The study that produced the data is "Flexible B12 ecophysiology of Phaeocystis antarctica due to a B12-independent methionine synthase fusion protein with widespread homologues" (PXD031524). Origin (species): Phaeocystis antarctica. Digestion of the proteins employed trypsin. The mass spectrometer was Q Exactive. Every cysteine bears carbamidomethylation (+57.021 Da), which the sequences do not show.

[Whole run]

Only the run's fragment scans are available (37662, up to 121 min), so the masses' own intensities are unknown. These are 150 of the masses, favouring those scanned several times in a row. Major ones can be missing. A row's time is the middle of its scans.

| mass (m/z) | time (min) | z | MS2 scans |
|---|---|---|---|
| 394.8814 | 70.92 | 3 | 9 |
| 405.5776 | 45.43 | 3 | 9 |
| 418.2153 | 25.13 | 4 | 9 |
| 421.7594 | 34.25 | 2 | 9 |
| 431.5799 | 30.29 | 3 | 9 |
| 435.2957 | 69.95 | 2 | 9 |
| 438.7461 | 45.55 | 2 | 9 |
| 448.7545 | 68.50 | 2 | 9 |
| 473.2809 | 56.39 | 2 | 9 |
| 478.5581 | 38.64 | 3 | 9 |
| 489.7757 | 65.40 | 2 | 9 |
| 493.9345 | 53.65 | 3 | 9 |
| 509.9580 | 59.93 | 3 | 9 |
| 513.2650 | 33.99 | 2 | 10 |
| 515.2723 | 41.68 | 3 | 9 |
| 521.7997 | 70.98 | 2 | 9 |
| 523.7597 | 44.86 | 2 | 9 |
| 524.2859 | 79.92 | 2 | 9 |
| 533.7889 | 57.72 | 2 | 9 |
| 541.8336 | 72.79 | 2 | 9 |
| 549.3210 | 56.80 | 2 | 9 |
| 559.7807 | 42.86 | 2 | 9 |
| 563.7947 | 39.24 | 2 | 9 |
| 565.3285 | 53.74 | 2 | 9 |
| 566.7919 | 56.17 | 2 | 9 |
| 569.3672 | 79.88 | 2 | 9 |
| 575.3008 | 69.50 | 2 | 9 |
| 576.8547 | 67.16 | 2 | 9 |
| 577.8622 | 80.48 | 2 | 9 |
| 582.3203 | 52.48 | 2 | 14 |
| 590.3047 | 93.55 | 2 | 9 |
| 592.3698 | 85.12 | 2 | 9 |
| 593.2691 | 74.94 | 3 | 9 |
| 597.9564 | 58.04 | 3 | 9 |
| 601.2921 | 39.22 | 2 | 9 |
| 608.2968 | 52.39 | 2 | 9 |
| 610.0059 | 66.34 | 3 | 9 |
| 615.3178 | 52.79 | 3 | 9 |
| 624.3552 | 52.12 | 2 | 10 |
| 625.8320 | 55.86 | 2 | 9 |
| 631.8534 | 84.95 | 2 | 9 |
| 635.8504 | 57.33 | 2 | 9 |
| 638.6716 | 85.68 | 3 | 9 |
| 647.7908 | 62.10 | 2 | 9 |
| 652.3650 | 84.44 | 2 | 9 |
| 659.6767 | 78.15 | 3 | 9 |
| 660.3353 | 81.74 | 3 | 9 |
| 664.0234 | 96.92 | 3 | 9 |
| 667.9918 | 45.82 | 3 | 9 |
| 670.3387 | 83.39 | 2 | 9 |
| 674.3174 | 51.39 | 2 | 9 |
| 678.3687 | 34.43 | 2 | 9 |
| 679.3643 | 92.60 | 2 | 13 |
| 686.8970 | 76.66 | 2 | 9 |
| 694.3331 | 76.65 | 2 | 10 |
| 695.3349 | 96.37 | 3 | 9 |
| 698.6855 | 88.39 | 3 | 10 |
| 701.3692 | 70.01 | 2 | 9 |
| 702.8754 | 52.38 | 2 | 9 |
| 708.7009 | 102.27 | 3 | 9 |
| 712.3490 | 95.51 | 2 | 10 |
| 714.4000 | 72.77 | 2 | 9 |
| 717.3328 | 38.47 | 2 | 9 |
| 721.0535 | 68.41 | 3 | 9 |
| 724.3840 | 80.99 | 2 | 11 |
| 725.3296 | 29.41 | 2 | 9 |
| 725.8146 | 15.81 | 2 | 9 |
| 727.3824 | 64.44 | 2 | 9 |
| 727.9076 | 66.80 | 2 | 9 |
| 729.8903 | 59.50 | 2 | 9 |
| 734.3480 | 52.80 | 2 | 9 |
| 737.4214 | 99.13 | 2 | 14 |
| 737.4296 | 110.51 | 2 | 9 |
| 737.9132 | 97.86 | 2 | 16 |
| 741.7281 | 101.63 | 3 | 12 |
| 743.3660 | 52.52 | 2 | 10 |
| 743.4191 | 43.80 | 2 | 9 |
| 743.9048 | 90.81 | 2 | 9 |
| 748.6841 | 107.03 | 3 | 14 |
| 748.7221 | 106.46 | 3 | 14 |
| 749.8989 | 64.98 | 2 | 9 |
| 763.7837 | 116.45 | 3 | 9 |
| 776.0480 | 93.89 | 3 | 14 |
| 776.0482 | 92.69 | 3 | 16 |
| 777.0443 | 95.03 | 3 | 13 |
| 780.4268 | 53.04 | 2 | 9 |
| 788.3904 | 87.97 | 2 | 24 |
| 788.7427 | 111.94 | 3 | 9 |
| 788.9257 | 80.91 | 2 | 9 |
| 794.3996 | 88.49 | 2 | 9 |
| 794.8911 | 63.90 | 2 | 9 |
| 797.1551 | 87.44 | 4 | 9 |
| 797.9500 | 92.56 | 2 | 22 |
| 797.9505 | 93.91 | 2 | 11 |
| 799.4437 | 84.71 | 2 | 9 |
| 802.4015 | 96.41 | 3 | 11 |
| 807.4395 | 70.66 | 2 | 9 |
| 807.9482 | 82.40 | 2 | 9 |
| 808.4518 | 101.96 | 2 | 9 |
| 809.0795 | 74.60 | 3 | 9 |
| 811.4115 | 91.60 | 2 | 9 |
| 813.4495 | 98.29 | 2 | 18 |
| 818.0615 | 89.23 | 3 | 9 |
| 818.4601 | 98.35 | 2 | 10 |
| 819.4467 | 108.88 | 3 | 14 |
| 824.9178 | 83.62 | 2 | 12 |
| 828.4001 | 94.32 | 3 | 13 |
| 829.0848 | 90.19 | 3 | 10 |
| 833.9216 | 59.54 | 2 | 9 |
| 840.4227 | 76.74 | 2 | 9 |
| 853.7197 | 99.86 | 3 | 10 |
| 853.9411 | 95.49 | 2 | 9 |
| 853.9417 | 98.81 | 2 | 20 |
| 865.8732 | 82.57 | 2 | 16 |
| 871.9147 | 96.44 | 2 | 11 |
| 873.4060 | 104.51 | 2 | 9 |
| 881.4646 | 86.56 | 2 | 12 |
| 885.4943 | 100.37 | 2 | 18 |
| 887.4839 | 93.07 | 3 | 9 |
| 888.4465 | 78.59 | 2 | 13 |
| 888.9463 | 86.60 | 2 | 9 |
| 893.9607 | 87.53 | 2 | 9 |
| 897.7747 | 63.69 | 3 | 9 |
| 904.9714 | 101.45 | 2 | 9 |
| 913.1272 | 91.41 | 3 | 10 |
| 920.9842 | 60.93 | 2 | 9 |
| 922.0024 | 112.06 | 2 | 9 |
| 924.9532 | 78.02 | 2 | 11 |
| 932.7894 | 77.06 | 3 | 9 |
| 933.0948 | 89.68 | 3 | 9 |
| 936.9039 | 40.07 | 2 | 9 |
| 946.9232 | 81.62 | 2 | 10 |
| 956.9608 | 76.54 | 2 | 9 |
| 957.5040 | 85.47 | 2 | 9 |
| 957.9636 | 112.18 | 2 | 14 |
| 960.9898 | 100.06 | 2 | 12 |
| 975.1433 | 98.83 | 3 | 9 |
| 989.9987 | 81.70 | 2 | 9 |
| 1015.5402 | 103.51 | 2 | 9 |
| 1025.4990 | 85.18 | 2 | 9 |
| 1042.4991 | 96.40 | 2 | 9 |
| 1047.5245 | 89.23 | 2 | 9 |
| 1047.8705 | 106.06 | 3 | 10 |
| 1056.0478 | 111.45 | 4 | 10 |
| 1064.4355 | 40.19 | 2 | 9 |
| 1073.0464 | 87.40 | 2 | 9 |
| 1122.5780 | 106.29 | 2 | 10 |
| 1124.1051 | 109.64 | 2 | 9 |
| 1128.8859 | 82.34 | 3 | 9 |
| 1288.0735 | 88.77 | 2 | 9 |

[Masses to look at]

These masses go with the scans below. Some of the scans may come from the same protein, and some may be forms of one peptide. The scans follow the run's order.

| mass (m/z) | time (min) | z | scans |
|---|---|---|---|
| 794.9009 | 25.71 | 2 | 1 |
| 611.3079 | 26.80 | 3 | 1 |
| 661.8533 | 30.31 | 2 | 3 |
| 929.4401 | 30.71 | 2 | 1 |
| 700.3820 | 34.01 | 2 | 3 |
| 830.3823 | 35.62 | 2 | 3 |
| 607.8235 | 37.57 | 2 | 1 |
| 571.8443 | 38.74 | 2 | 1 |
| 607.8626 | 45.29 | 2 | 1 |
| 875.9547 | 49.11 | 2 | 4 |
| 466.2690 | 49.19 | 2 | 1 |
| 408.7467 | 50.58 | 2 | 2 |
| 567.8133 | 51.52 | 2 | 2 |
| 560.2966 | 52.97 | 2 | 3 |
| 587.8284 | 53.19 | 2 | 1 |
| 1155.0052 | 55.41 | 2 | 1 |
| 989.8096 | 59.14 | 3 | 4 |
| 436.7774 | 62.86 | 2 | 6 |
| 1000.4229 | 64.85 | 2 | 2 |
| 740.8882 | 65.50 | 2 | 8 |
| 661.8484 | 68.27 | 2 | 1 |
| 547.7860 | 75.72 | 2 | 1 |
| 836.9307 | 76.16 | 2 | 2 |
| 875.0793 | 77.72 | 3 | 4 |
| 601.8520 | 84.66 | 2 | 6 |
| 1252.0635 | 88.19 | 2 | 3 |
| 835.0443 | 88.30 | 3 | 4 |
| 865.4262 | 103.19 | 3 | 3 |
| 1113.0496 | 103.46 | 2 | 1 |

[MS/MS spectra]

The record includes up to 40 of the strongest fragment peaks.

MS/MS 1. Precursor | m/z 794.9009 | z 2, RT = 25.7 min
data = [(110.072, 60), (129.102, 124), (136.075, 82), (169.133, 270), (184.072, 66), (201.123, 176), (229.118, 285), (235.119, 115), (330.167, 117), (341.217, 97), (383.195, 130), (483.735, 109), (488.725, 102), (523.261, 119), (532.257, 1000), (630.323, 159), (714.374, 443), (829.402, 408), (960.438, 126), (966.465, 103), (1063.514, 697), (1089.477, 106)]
Peak annotations: {"imm H": 110.072, "y1-H2O": 129.102, "a2": 201.123, "b2": 229.118, "int(PH)": 235.119, "b3": 330.167, "y3": 341.217, "y8 2+": 483.735, "y9 2+": 532.257, "y11 2+": 630.323, "y6": 714.374, "y7": 829.402, "y8": 966.465, "y9": 1063.514}
Assignment: DITPVPHN[Deamidated]GCRPPK
Confidence in the match: 0.99
From: Small ribosomal subunit protein uS11c (rps11, G9FI80)

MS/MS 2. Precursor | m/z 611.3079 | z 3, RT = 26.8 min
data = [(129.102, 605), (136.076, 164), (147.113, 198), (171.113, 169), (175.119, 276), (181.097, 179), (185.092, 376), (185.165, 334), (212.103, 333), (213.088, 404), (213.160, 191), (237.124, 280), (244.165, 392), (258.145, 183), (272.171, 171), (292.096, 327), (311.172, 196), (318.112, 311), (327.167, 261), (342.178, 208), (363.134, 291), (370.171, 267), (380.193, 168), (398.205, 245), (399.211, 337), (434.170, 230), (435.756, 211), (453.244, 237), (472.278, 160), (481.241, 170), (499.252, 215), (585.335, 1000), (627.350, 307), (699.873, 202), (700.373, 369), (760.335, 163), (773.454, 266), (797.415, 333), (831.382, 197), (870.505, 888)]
Peak annotations: {"y1-H2O": 129.102, "y1": 147.113, "y2": 244.165, "b3": 292.096, "int(PTAG)": 327.167, "b4": 363.134, "b5-CH4SO": 370.171, "int(PTAGA)": 398.205, "b5": 434.170, "y9 2+": 435.756, "int(PSAATA)": 499.252, "y15 2+": 699.873, "b9": 760.335, "y8": 773.454, "y9": 870.505}
Assignment: SGM[Oxidation]AAPTAGAMPSAATAKPK
Confidence in the match: 0.90
From: Vesicle-fusing ATPase (PANT1444_LOCUS8166, A0A7S0EJ99)

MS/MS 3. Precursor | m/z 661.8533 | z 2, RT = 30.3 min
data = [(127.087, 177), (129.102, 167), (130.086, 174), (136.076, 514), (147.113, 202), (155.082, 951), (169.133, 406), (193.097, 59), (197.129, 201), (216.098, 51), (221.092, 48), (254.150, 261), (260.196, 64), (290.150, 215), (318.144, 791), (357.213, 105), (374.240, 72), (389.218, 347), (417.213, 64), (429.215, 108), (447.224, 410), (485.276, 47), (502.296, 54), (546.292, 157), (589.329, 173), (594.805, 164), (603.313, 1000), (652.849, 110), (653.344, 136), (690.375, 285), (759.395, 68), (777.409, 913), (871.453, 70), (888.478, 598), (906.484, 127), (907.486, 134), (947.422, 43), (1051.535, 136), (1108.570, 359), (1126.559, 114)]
Peak annotations: {"y1-H2O": 129.102, "y1-NH3": 130.086, "y1": 147.113, "y5-H2O": 417.213, "b4-H2O": 429.215, "b4": 447.224, "b5": 546.292, "parent-H2O 2+": 652.849, "parent-NH3 2+": 653.344, "y9-H2O": 759.395, "y9": 777.409, "b9": 888.478}
Assignment: MTLTVVVGSSGSGK
Confidence in the match: 0.45
From: ABC transporter domain-containing protein (PANT1444_LOCUS16760, A0A7S0HU08), if the peptide is right

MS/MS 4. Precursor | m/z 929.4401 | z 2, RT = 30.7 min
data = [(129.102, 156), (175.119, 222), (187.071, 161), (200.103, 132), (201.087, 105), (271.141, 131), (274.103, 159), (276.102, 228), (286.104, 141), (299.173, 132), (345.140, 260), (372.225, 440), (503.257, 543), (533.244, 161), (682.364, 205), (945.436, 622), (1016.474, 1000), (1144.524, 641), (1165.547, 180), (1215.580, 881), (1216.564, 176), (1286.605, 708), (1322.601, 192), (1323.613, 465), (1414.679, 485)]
Peak annotations: {"y1": 175.119, "int(GE)": 187.071, "int(QA)": 200.103, "int(QAA)": 271.141, "int(SGE)": 274.103, "int(VQA)": 299.173, "b4": 345.140, "y4": 503.257, "y8": 945.436, "y9": 1016.474, "y10": 1144.524, "y11": 1215.580, "y12": 1286.605, "y13": 1414.679}
Assignment: ASGEVQAAQAAQQDAQER
Confidence in the match: 0.99
From: Uncharacterized protein (PANT1444_LOCUS17960, A0A7S0NC65)

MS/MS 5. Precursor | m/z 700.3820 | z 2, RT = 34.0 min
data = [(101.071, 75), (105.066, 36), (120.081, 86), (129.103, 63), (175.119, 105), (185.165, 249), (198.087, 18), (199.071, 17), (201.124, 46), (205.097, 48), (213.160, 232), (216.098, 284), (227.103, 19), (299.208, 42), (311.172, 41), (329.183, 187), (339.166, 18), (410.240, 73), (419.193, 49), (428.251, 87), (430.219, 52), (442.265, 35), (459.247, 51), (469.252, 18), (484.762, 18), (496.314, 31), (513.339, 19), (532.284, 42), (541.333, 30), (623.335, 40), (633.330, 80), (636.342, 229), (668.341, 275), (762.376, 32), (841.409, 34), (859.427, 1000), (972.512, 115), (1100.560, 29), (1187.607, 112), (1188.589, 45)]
Peak annotations: {"imm Q": 101.071, "y1": 175.119, "a2": 185.165, "int(SQ-H2O)": 198.087, "int(LS)": 201.124, "b2": 213.160, "int(SQ)": 216.098, "int(PE)": 227.103, "int(LSQ-H2O)": 311.172, "int(LSQ)": 329.183, "b4-H2O": 410.240, "b4": 428.251, "y8 2+": 430.219, "int(LSQL)": 442.265, "a5": 513.339, "y5": 532.284, "b5": 541.333, "y6": 633.330, "y7": 762.376, "y8-H2O": 841.409, "y8": 859.427, "y9": 972.512, "y11": 1187.607}
Assignment: VLSQLPETSQAAR
Confidence in the match: 0.99
From: non-specific serine/threonine protein kinase (PANT1444_LOCUS1367, A0A7S0H6L7)

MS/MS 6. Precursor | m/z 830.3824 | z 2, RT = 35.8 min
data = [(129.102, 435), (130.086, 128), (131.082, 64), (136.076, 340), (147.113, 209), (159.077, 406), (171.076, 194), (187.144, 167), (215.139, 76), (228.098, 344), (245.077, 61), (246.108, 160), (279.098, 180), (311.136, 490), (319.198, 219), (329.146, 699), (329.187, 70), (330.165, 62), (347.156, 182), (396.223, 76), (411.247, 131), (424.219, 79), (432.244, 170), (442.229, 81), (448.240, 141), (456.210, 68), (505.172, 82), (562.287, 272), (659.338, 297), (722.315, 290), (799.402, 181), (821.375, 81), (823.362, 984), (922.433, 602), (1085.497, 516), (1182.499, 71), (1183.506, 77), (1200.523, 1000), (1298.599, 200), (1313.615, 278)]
Peak annotations: {"y1-H2O": 129.102, "y1-NH3": 130.086, "a2": 131.082, "imm Y": 136.076, "y1": 147.113, "b2": 159.077, "int(TI-CO)": 187.144, "int(TI)": 215.139, "b3-H2O": 228.098, "b3": 246.108, "int(DY)": 279.098, "y3": 319.198, "b4-H2O": 329.146, "int(TID)": 330.165, "b4": 347.156, "b5-H2O": 442.229, "y4": 448.240, "int(TCNE)": 505.172, "y5": 562.287, "y6": 722.315, "parent-H2O 2+": 821.375, "y7": 823.362, "y8": 922.433, "y9": 1085.497, "y10-NH3": 1183.506, "y10": 1200.523, "y11": 1313.615}
Assignment: TGSTIDYVTCNETAK
Confidence in the match: 0.99
From: Eukaryotic translation initiation factor 3 subunit D (PANT1444_LOCUS5064, A0A7S0E7X4)

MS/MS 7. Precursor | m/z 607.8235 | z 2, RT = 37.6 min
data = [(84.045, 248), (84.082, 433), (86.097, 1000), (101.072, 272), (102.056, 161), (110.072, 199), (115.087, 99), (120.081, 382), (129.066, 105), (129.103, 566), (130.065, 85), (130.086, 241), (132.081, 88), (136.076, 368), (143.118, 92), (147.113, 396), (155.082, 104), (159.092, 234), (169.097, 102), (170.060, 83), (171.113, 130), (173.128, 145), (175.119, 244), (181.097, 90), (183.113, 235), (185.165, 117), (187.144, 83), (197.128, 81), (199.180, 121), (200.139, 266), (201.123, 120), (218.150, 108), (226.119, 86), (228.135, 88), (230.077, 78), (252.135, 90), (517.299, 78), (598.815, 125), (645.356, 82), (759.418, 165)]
Peak annotations: {"imm Q-NH3": 84.045, "imm K-NH3": 84.082, "imm L/I": 86.097, "a1": 101.072, "y1-H2O": 129.103, "y1-NH3": 130.086, "y1": 147.113, "a2": 200.139, "y2-NH3": 201.123, "y2": 218.150, "b2": 228.135, "y5": 517.299, "parent-H2O 2+": 598.815, "y6": 645.356}
Assignment: QVDNLQADLAK
Confidence in the match: 0.99
From: Uncharacterized protein (PANT1444_LOCUS17960, A0A7S0NC65)

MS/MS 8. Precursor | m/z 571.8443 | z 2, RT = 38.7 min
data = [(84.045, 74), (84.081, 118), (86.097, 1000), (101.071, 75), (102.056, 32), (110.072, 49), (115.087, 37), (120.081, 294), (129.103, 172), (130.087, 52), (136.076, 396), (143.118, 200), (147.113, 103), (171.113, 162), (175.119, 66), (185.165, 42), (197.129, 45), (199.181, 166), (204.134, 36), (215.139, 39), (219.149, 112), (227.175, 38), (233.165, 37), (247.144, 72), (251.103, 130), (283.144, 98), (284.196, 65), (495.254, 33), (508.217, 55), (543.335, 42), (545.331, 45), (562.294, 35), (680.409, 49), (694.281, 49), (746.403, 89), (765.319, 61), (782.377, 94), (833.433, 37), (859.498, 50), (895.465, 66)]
Peak annotations: {"imm K-NH3": 84.081, "imm L/I": 86.097, "y1-H2O": 129.103, "y1-NH3": 130.087, "a2": 143.118, "y1": 147.113, "b2": 171.113, "int(TI-H2O)": 197.129, "int(II-CO)": 199.181, "int(TI)": 215.139, "int(II)": 227.175, "b3": 284.196, "y5": 545.331, "y7": 746.403, "y8": 859.498}
Assignment: AVIISNPTISK
Confidence in the match: 0.99
From: Gfo/Idh/MocA-like oxidoreductase N-terminal domain-containing protein (PANT1444_LOCUS14766, A0A7S0HRT0)

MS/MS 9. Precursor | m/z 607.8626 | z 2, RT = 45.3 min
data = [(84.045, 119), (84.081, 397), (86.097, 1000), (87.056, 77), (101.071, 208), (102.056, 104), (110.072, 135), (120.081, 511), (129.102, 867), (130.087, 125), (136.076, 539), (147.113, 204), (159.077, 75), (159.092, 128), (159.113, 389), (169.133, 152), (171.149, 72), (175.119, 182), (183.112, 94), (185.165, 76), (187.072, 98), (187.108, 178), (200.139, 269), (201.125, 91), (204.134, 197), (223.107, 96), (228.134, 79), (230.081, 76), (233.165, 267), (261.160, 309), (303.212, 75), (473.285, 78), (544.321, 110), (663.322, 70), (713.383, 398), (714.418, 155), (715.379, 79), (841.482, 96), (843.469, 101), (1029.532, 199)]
Peak annotations: {"imm K-NH3": 84.081, "imm L/I": 86.097, "imm F": 120.081, "y1-H2O": 129.102, "y1-NH3": 130.087, "y1": 147.113, "y2-NH3": 187.108, "y2": 204.134, "a2": 233.165, "b2": 261.160, "y7": 713.383, "y8": 841.482}
Assignment: LFIKPPDTVGK
Confidence in the match: 0.99
From: Uncharacterized protein (PANT1444_LOCUS7594, A0A7S0EHN4)

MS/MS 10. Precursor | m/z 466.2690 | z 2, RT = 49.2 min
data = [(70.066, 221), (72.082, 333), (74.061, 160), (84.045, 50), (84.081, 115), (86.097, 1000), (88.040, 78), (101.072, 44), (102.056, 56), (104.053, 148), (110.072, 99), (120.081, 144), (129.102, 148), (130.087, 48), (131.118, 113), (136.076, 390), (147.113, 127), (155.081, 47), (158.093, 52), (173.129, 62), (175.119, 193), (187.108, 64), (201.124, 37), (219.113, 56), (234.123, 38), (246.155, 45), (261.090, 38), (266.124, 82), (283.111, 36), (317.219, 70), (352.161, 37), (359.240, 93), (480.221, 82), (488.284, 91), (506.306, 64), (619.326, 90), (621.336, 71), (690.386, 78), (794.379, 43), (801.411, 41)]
Peak annotations: {"imm E-H2O": 84.045, "imm K-NH3": 84.081, "imm L/I": 86.097, "imm Q": 101.072, "imm E": 102.056, "imm M": 104.053, "y1-H2O": 129.102, "y1-NH3": 130.087, "y1": 147.113, "y3": 317.219, "y6": 690.386, "y7-NH3": 801.411}
Assignment: LQEMLGLK
Confidence in the match: 0.90
From: Glutaredoxin domain-containing protein (PANT1444_LOCUS20088, A0A7S0I3C5)

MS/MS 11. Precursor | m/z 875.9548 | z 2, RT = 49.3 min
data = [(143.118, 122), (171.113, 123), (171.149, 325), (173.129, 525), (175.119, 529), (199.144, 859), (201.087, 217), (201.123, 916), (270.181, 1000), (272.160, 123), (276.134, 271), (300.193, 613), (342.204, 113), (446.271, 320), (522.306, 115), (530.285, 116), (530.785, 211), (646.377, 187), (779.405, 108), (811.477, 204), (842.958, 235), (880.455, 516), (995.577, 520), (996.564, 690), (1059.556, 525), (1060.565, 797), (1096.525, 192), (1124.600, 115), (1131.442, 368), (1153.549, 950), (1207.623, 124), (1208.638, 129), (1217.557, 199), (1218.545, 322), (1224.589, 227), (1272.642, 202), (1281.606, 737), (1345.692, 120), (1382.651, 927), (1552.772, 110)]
Peak annotations: no ion series assigned
Assignment: unassigned

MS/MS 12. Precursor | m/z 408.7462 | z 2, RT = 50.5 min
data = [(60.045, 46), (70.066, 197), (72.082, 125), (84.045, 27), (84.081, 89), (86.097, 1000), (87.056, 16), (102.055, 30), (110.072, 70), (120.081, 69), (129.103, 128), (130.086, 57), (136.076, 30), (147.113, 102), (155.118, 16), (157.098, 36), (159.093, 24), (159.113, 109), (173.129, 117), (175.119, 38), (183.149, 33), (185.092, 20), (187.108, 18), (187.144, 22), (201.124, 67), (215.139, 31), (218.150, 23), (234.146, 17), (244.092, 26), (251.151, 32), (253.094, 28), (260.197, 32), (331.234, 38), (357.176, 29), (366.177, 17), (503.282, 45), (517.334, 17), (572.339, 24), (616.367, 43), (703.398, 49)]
Peak annotations: {"imm S": 60.045, "imm K-NH3": 84.081, "imm L/I": 86.097, "y1-H2O": 129.103, "y1-NH3": 130.086, "y1": 147.113, "a2": 173.129, "b2": 201.124, "int(GDA)": 244.092, "y2": 260.197, "y3": 331.234, "int(LGDA)": 357.176, "y5": 503.282, "y6": 616.367, "y7": 703.398}
Assignment: LSLGDALK
Confidence in the match: 0.99
From: Vesicle-fusing ATPase (PANT1444_LOCUS8166, A0A7S0EJ99)

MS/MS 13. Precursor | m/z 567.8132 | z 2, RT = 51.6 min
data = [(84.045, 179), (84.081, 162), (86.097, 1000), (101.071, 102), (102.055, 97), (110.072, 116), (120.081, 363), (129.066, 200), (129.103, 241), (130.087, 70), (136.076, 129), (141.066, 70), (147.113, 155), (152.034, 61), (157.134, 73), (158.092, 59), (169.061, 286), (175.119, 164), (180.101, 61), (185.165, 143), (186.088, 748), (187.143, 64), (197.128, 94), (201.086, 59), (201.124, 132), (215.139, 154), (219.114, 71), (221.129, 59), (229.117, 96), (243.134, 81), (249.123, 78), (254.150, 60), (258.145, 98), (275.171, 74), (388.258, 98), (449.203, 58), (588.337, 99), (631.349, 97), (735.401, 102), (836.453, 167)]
Peak annotations: {"imm E-H2O": 84.045, "imm K-NH3": 84.081, "imm L/I": 86.097, "imm Q": 101.071, "imm E": 102.055, "imm F": 120.081, "y1-H2O": 129.103, "y1-NH3": 130.087, "y1": 147.113, "a2": 158.092, "b2-NH3": 169.061, "b2": 186.088, "int(IT-CO)": 187.143, "int(IT-H2O)": 197.128, "int(AE)": 201.086, "int(IT)": 215.139, "int(FA)": 219.114, "int(TF-CO)": 221.129, "int(EL)": 243.134, "int(TF)": 249.123, "y2-NH3": 258.145, "y2": 275.171, "y3": 388.258, "int(TFAE)": 449.203, "y5": 588.337, "y6": 735.401, "y7": 836.453}
Assignment: GQITFAELQK
Confidence in the match: 0.99
From: Eukaryotic translation initiation factor 3 subunit D (PANT1444_LOCUS5064, A0A7S0E7X4)

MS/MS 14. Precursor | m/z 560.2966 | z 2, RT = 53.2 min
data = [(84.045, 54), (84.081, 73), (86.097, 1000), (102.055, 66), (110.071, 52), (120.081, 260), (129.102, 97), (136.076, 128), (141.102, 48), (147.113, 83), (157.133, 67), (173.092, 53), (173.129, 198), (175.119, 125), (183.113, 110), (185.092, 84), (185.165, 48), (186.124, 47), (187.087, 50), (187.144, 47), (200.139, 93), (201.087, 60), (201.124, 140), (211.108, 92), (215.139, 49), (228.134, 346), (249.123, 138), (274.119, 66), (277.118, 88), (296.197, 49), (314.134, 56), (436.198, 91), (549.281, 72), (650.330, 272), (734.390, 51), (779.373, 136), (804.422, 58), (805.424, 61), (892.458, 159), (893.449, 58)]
Peak annotations: {"imm E-H2O": 84.045, "imm L/I": 86.097, "imm E": 102.055, "y1": 175.119, "int(TI-CO)": 187.144, "a2": 200.139, "b2-NH3": 211.108, "int(TI)": 215.139, "b2": 228.134, "y3": 436.198, "y4": 549.281, "y5": 650.330, "y6": 779.373, "y7": 892.458}
Assignment: LNLETITCR
Confidence in the match: 0.99
From: Proteasome subunit alpha type (PANT1444_LOCUS3199, A0A7S0E4D6)

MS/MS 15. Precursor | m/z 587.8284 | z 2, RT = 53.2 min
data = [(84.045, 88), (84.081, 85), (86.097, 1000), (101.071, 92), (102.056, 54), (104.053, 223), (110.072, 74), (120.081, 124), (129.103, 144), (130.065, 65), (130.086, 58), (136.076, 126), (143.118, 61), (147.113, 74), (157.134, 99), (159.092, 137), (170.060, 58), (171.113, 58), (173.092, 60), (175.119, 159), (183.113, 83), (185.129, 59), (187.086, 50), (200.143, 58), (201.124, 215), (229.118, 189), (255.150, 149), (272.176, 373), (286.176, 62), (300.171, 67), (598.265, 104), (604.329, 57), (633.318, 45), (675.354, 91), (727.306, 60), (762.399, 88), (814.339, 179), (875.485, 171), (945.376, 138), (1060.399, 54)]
Peak annotations: {"imm K-NH3": 84.081, "imm L/I": 86.097, "y1-H2O": 129.103, "y1-NH3": 130.086, "y1": 147.113, "imm W": 159.092, "int(LS-H2O)": 183.113, "int(LS)": 201.124, "a2": 272.176, "b2": 300.171, "y6": 604.329, "y8": 762.399, "y9": 875.485}
Assignment: WILSAGPTTTK
Confidence in the match: 0.99
From: proton-translocating NAD(P)(+) transhydrogenase (PANT1444_LOCUS2864, A0A7S0E390)

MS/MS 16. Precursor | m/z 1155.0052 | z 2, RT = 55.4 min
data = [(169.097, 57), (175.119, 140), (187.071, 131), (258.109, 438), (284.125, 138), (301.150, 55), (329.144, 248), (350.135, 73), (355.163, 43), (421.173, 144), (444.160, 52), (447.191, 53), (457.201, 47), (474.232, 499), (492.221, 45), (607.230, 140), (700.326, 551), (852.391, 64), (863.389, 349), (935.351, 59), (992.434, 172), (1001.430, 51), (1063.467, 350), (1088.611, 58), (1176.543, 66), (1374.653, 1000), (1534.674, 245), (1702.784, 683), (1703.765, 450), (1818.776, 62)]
Peak annotations: {"int(PA)": 169.097, "y1": 175.119, "b2": 187.071, "b3": 258.109, "int(DPA)": 284.125, "a4": 301.150, "b4": 329.144, "int(AYD)": 350.135, "int(DAAY)": 421.173, "y4-NH3": 457.201, "y4": 474.232, "b6": 607.230, "y6": 700.326, "y7": 863.389, "b9": 935.351, "y8": 992.434, "y9": 1063.467, "y10": 1176.543, "y12": 1374.653, "y13": 1534.674, "y15": 1702.784}
Assignment: ADAAYDPACPTLAEYPEPSDR
Confidence in the match: 0.99
From: Uncharacterized protein (PANT1444_LOCUS10620, A0A7S0HPG0)

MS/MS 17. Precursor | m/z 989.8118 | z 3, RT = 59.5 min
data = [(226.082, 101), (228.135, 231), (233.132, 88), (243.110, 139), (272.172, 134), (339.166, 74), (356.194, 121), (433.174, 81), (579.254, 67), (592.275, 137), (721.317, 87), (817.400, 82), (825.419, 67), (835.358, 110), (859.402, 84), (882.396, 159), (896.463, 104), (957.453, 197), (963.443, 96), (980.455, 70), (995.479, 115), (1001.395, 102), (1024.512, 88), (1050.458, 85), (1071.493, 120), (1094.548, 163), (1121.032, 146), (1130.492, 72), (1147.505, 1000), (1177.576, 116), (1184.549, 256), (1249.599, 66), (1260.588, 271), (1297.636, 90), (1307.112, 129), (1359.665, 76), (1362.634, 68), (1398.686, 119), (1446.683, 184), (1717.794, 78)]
Peak annotations: no ion series assigned
Assignment: no reliable match

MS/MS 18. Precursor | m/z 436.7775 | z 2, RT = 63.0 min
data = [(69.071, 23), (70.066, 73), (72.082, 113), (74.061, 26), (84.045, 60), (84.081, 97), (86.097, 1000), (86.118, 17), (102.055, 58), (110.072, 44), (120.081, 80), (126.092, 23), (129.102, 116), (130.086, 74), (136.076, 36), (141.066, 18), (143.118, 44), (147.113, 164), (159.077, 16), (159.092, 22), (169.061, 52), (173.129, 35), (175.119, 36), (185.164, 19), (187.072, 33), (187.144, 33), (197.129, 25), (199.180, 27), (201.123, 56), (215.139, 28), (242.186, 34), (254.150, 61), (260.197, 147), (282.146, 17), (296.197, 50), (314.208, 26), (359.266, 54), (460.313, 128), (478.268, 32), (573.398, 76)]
Peak annotations: {"imm V": 72.082, "imm T": 74.061, "imm K-NH3": 84.081, "imm L/I": 86.097, "y1-H2O": 129.102, "y1-NH3": 130.086, "y1": 147.113, "a2": 159.077, "b2-H2O": 169.061, "int(TV-CO)": 173.129, "b2": 187.072, "int(LT-CO)": 187.144, "int(LT-H2O)": 197.129, "int(TV)": 201.123, "int(LT)": 215.139, "y2-H2O": 242.186, "y2": 260.197, "b3-H2O": 282.146, "int(LTV-H2O)": 296.197, "int(LTV)": 314.208, "y3": 359.266, "y4": 460.313, "y5": 573.398}
Assignment: ADLLTVLK
Confidence in the match: 0.99
From: Uncharacterized protein (PANT1444_LOCUS1808, A0A7S0E0H7)

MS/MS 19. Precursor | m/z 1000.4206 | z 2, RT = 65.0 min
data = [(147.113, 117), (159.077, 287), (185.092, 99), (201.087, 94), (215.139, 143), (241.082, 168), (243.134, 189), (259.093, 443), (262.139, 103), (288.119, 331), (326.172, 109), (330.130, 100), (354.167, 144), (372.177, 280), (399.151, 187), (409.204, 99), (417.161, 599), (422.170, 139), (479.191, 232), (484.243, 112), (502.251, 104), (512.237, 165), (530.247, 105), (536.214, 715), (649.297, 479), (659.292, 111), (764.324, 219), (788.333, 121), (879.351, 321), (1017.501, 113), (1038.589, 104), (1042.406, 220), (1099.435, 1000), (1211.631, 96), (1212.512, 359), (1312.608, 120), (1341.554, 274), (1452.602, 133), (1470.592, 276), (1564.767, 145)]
Peak annotations: {"y1": 147.113, "b2": 159.077, "int(AE)": 201.087, "int(EI-CO)": 215.139, "int(EE-H2O)": 241.082, "int(EI)": 243.134, "int(EE)": 259.093, "y2": 262.139, "b3": 288.119, "int(AEE)": 330.130, "int(EEI-H2O)": 354.167, "int(EEI)": 372.177, "b4-H2O": 399.151, "b4": 417.161, "y3": 422.170, "y4": 479.191, "a5": 502.251, "b5-H2O": 512.237, "b5": 530.247, "y5": 536.214, "y6": 649.297, "b6": 659.292, "y7": 764.324, "b7": 788.333, "y8": 879.351, "y9": 1042.406, "y10": 1099.435, "y11": 1212.512, "y12": 1341.554, "y13-H2O": 1452.602, "y13": 1470.592}
Assignment: SAEEIEELGYDDIGGCDK
Confidence in the match: 0.90
From: Vesicle-fusing ATPase (PANT1444_LOCUS8166, A0A7S0EJ99)

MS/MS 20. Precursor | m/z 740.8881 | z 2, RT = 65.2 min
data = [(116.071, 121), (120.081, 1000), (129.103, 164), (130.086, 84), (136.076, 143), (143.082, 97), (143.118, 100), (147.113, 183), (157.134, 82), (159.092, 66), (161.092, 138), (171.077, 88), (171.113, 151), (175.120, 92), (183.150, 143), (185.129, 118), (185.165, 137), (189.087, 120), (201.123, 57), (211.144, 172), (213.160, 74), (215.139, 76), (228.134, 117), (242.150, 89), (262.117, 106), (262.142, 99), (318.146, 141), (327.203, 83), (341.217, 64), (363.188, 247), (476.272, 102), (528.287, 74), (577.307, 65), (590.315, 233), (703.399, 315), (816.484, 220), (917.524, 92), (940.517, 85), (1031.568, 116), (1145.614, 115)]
Peak annotations: {"imm F": 120.081, "y1-H2O": 129.103, "y1-NH3": 130.086, "y1": 147.113, "a2": 161.092, "b2-H2O": 171.077, "b2": 189.087, "int(TI)": 215.139, "int(IN)": 228.134, "int(FN)": 262.117, "y2": 262.142, "b3-H2O": 318.146, "int(IIN)": 341.217, "y3": 363.188, "y4": 476.272, "y5": 590.315, "y6": 703.399, "y7": 816.484, "y8": 917.524, "y9": 1031.568, "y10": 1145.614}
Assignment: STFNNTIINITDK
Confidence in the match: 0.99
From: Small ribosomal subunit protein uS11c (rps11, G9FI80)

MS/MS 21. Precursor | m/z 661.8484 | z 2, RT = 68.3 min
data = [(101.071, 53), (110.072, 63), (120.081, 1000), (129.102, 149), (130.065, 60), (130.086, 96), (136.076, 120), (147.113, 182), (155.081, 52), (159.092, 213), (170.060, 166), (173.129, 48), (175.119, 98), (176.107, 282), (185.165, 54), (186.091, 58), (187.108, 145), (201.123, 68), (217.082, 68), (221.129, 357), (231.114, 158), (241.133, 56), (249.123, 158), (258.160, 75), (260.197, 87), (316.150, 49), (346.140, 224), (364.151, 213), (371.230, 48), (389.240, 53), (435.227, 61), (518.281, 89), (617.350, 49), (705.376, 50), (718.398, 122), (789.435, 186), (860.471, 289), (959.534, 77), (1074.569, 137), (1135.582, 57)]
Peak annotations: {"imm F": 120.081, "y1-H2O": 129.102, "y1-NH3": 130.086, "y1": 147.113, "int(TV-CO)": 173.129, "int(TV)": 201.123, "int(TD)": 217.082, "a2": 221.129, "b2-H2O": 231.114, "b2": 249.123, "y2": 260.197, "int(TDV)": 316.150, "b3-H2O": 346.140, "b3": 364.151, "y3-H2O": 371.230, "y3": 389.240, "y4": 518.281, "y5": 617.350, "y6": 718.398, "y7": 789.435, "y8": 860.471, "y9": 959.534, "y10": 1074.569}
Assignment: FTDVAATVEELK
Confidence in the match: 0.99
From: proton-translocating NAD(P)(+) transhydrogenase (PANT1444_LOCUS2864, A0A7S0E390)

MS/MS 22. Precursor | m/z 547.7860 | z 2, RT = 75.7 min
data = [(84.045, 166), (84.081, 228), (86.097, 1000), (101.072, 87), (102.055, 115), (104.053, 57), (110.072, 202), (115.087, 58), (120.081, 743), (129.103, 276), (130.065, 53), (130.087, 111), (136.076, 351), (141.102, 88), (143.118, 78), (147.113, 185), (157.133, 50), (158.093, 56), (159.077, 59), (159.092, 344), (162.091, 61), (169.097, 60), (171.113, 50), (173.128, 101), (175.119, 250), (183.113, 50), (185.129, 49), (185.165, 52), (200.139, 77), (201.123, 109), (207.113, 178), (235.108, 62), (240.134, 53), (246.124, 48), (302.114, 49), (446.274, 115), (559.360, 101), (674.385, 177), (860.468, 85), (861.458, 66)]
Peak annotations: {"imm L/I": 86.097, "imm F": 120.081, "int(VA-CO)": 143.118, "y1-NH3": 158.093, "imm W": 159.092, "int(VA)": 171.113, "y1": 175.119, "a2": 207.113, "b2": 235.108, "int(WD)": 302.114, "y4": 446.274, "y5": 559.360, "y6": 674.385, "y7": 860.468}
Assignment: FSWDIVATR
Confidence in the match: 0.99
From: Eukaryotic translation initiation factor 3 subunit D (PANT1444_LOCUS5064, A0A7S0E7X4)

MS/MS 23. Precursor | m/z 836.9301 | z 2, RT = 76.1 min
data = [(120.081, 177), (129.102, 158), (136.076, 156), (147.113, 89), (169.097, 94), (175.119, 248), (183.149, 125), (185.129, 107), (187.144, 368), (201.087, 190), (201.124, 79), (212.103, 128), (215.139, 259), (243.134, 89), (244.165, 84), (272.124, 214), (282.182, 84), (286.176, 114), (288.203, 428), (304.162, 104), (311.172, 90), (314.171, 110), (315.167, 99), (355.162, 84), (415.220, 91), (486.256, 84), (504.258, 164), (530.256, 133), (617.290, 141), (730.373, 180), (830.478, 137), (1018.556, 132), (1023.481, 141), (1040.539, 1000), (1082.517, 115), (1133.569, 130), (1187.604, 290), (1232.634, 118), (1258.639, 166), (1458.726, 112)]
Peak annotations: {"imm F": 120.081, "y1": 175.119, "int(IA)": 185.129, "a2": 187.144, "int(AE)": 201.087, "int(LS)": 201.124, "int(PN)": 212.103, "b2": 215.139, "int(AEA)": 272.124, "b3": 286.176, "y2": 304.162, "int(PNV)": 311.172, "int(IAE)": 314.171, "b4": 415.220, "b5": 486.256, "y4": 530.256, "y5": 617.290, "b7": 730.373, "y9": 1040.539, "y10": 1187.604, "y11": 1258.639, "y13": 1458.726}
Assignment: TIAEAFPNVLSPEER
Confidence in the match: 0.99
From: Uncharacterized protein (PANT1444_LOCUS6256, A0A7S0EB35)

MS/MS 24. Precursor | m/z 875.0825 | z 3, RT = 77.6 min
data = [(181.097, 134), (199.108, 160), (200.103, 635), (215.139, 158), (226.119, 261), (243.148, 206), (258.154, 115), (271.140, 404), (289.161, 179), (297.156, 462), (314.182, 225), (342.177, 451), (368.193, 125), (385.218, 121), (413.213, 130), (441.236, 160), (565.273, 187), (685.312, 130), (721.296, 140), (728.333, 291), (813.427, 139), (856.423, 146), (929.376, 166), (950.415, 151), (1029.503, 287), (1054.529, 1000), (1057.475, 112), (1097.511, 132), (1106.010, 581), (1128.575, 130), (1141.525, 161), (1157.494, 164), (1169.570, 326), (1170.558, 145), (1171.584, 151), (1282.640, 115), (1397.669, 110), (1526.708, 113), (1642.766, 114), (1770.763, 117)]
Peak annotations: no ion series assigned
Assignment: unassigned

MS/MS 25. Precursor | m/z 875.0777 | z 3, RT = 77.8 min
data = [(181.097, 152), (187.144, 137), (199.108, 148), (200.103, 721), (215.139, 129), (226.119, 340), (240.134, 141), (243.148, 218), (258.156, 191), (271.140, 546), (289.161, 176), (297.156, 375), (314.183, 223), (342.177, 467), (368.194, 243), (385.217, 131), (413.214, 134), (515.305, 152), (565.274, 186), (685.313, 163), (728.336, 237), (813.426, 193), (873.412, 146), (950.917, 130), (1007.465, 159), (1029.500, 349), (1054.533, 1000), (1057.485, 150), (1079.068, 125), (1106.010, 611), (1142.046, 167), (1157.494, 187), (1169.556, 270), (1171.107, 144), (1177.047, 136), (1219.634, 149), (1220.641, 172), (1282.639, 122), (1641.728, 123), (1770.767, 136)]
Peak annotations: no ion series assigned
Assignment: not identified

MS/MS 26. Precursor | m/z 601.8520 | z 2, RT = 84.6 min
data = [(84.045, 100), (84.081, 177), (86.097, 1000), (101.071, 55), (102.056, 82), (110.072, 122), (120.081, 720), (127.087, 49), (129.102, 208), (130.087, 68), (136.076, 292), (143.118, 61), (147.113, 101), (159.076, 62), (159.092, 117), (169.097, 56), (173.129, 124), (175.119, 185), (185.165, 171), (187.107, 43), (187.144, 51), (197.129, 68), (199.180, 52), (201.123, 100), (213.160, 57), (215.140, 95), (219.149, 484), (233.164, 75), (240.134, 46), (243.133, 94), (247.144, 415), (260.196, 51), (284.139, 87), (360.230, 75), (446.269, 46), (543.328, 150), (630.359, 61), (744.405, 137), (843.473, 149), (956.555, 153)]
Peak annotations: {"imm K-NH3": 84.081, "imm L/I": 86.097, "imm F": 120.081, "y1-H2O": 129.102, "y1-NH3": 130.087, "y1": 147.113, "imm W": 159.092, "int(LV-CO)": 185.165, "int(LV)": 213.160, "a2": 219.149, "b2": 247.144, "y2": 260.196, "int(PW)": 284.139, "b3": 360.230, "y3": 446.269, "y4": 543.328, "y5": 630.359, "y6": 744.405, "y7": 843.473, "y8": 956.555}
Assignment: VFLVNSPWIK
Confidence in the match: 0.99
From: Ribosomal protein L19 (rpl19, G9FI46)

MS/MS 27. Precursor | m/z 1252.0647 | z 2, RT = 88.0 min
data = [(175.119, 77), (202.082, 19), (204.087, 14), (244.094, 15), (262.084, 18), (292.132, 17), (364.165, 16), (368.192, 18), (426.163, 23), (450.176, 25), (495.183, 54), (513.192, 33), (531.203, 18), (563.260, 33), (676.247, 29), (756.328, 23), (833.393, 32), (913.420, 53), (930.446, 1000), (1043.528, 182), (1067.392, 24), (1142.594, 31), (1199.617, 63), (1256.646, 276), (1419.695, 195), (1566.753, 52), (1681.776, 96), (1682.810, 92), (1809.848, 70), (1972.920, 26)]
Peak annotations: {"y1": 175.119, "int(NS)": 202.082, "int(QD)": 244.094, "int(PGNV)": 368.192, "b4-H2O": 426.163, "y3": 450.176, "b5-H2O": 513.192, "b5": 531.203, "y4": 563.260, "b6-H2O": 676.247, "y7": 833.393, "y8-NH3": 913.420, "y8": 930.446, "y9": 1043.528, "b9-NH3": 1067.392, "y10": 1142.594, "y11": 1199.617, "y12": 1256.646, "y13": 1419.695, "y14": 1566.753, "y16": 1809.848, "y17": 1972.920}
Assignment: EEANSYQDFYGGVIPGNVLCDR
Confidence in the match: 0.99
From: Proteasome subunit alpha type (PANT1444_LOCUS3199, A0A7S0E4D6)

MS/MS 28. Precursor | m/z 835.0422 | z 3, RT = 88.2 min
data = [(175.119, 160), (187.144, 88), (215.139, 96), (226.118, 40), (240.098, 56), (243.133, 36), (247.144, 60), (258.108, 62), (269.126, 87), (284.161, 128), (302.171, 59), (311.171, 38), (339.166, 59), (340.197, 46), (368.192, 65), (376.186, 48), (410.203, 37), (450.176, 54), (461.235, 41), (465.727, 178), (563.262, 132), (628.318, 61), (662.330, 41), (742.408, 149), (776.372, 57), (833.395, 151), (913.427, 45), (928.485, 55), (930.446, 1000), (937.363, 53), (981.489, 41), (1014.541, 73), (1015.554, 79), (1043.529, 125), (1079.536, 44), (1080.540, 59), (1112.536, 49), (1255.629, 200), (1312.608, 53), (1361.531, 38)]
Same neutral mass as scan 27, in a different charge state and at about the same time. The peaks in common include that scan's y1, y3, y4, y7, y8 and y9.
Peak annotations: {"y1": 175.119, "int(PGN)": 269.126, "int(PGNV)": 368.192, "y3": 450.176, "y8 2+": 465.727, "y4": 563.262, "y5": 662.330, "y6": 776.372, "y7": 833.395, "y8-NH3": 913.427, "y8": 930.446, "b8": 937.363, "y9": 1043.529, "b12": 1361.531}
Assignment: EEANSYQDFYGGVIPGNVLCDR
Confidence in the match: 0.90
From: Proteasome subunit alpha type (PANT1444_LOCUS3199, A0A7S0E4D6)

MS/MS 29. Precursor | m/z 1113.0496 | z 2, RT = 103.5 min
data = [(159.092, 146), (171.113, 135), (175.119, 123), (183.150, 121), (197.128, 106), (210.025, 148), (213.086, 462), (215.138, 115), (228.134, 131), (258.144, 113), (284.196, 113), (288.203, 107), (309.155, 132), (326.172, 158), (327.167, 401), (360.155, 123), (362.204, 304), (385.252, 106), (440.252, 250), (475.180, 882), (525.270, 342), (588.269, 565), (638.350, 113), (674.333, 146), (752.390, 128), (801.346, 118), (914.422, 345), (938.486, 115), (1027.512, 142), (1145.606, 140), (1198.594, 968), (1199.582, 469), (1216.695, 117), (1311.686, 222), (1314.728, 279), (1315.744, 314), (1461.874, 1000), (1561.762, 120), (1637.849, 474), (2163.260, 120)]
Peak annotations: {"imm W": 159.092, "a2": 183.150, "int(PD)": 213.086, "int(NL)": 228.134, "y2-NH3": 258.144, "int(PTQ-H2O)": 309.155, "b3": 326.172, "int(PTQ)": 327.167, "int(PDF)": 360.155, "y3": 362.204, "int(PTQL)": 440.252, "int(PDFD)": 475.180, "y4": 525.270, "b5": 588.269, "y5": 638.350, "int(PYWNL)": 674.333, "y6": 752.390, "b8": 914.422, "y7": 938.486, "b9": 1027.512, "y9": 1198.594, "y10": 1311.686, "y13": 1637.849}
Assignment: IPDFDPTQLPYWNLYSQK
Confidence in the match: 0.99
From: ABC transporter domain-containing protein (PANT1444_LOCUS16760, A0A7S0HU08)

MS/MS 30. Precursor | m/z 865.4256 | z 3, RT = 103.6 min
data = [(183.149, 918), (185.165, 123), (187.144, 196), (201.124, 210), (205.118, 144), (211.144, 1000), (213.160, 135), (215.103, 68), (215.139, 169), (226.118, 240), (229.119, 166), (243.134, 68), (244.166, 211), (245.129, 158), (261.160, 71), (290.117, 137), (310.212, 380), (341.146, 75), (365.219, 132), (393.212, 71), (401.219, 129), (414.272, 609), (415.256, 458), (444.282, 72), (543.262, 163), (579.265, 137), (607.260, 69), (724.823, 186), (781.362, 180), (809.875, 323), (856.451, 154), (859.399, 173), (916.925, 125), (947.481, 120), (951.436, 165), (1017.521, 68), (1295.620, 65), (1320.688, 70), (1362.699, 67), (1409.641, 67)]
Peak annotations: {"y2": 205.118, "int(PIV)": 310.212, "y4": 415.256, "a6": 579.265, "b6": 607.260, "b14 2+": 724.823, "b15 2+": 781.362, "b16 2+": 809.875, "b18 2+": 916.925, "b19-H2O 2+": 951.436}
Assignment: AAMM[Dioxidation]GITGM[Oxidation]ITHNALGVDSLFPIVS
Confidence in the match: 0.15
Could also be: AAM[Dioxidation]MGITGM[Oxidation]ITHNALGVDSLFPIVS (0.10); AAM[Oxidation]M[Dioxidation]GITGMITHNALGVDSLFPIVS (0.10)
These differ only in where the modification sits.
From: a variant or close relative of Uncharacterized protein (PANT1444_LOCUS8497, A0A7S0HFU8), if the peptide is right

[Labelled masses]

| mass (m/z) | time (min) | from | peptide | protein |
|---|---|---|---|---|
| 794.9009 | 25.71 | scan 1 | DITPVPHN[Deamidated]GCRPPK | rps11 |
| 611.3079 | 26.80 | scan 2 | SGM[Oxidation]AAPTAGAMPSAATAKPK | Vesicle-fusing ATPase (A0A7S0EJ99) |
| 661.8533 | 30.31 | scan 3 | MTLTVVVGSSGSGK (only a guess) | ABC transporter domain-containing protein (A0A7S0HU08), if the peptide is right |
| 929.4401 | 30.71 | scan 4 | ASGEVQAAQAAQQDAQER | Uncharacterized protein (A0A7S0NC65) |
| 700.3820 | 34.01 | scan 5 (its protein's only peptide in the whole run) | VLSQLPETSQAAR | non-specific serine/threonine protein kinase (A0A7S0H6L7) (rests on one peptide) |
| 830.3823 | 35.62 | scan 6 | TGSTIDYVTCNETAK | Eukaryotic translation initiation factor 3 subunit D (A0A7S0E7X4) |
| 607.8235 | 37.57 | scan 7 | QVDNLQADLAK | Uncharacterized protein (A0A7S0NC65) |
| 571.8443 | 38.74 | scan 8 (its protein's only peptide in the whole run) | AVIISNPTISK | Gfo/Idh/MocA-like oxidoreductase N-terminal domain-containing protein (A0A7S0HRT0) (rests on one peptide) |
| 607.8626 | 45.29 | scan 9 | LFIKPPDTVGK | Uncharacterized protein (A0A7S0EHN4) |
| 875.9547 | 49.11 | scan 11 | unlabelled | - |
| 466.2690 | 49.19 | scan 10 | LQEMLGLK | Glutaredoxin domain-containing protein (A0A7S0I3C5) |
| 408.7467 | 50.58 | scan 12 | LSLGDALK | Vesicle-fusing ATPase (A0A7S0EJ99) |
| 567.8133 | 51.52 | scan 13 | GQITFAELQK | Eukaryotic translation initiation factor 3 subunit D (A0A7S0E7X4) |
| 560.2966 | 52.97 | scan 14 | LNLETITCR | Proteasome subunit alpha type (A0A7S0E4D6) |
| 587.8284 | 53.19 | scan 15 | WILSAGPTTTK | proton-translocating NAD(P)(+) transhydrogenase (A0A7S0E390) |
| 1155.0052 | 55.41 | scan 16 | ADAAYDPACPTLAEYPEPSDR | Uncharacterized protein (A0A7S0HPG0) |
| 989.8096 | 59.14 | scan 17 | unlabelled | - |
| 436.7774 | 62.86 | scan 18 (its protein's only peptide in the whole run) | ADLLTVLK | Uncharacterized protein (A0A7S0E0H7) (rests on one peptide) |
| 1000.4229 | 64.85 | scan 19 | SAEEIEELGYDDIGGCDK | Vesicle-fusing ATPase (A0A7S0EJ99) |
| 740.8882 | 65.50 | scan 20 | STFNNTIINITDK | rps11 |
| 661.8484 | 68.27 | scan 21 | FTDVAATVEELK | proton-translocating NAD(P)(+) transhydrogenase (A0A7S0E390) |
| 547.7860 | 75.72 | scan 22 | FSWDIVATR | Eukaryotic translation initiation factor 3 subunit D (A0A7S0E7X4) |
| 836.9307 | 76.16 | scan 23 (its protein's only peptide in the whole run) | TIAEAFPNVLSPEER | Uncharacterized protein (A0A7S0EB35) (rests on one peptide) |
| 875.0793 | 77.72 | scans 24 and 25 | unlabelled | - |
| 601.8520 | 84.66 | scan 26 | VFLVNSPWIK | rpl19 |
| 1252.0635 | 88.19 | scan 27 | EEANSYQDFYGGVIPGNVLCDR | Proteasome subunit alpha type (A0A7S0E4D6) |
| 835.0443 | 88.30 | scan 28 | EEANSYQDFYGGVIPGNVLCDR | Proteasome subunit alpha type (A0A7S0E4D6) |
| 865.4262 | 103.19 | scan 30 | AAMM[Dioxidation]GITGM[Oxidation]ITHNALGVDSLFPIVS (only a guess) | a variant or close relative of Uncharacterized protein (A0A7S0HFU8), if the peptide is right |
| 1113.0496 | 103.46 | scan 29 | IPDFDPTQLPYWNLYSQK | ABC transporter domain-containing protein (A0A7S0HU08) |

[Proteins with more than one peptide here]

- Scans 1 and 20: 2 peptides of Small ribosomal subunit protein uS11c (rps11, G9FI80). These scans cover residues 26-38 and 113-126 of its 130 residues.
- Scans 2, 12 and 19: 3 peptides of Vesicle-fusing ATPase (PANT1444_LOCUS8166, A0A7S0EJ99). These scans cover residues 73-92, 181-188 and 286-303 of its 344 residues.
- Scans 4 and 7: 2 peptides of Uncharacterized protein (PANT1444_LOCUS17960, A0A7S0NC65). These scans cover residues 3-20 and 66-76 of its 106 residues.
- Scans 6, 13 and 22: 3 peptides of Eukaryotic translation initiation factor 3 subunit D (PANT1444_LOCUS5064, A0A7S0E7X4). These scans cover residues 194-203, 291-299 and 310-324 of its 588 residues.
- Scans 14, 27 and 28: 2 peptides of Proteasome subunit alpha type (PANT1444_LOCUS3199, A0A7S0E4D6). These scans cover residues 113-134 and 198-206 of its 268 residues.
- Scans 15 and 21: 2 peptides of proton-translocating NAD(P)(+) transhydrogenase (PANT1444_LOCUS2864, A0A7S0E390). These scans cover residues 47-57 and 554-565 of its 725 residues.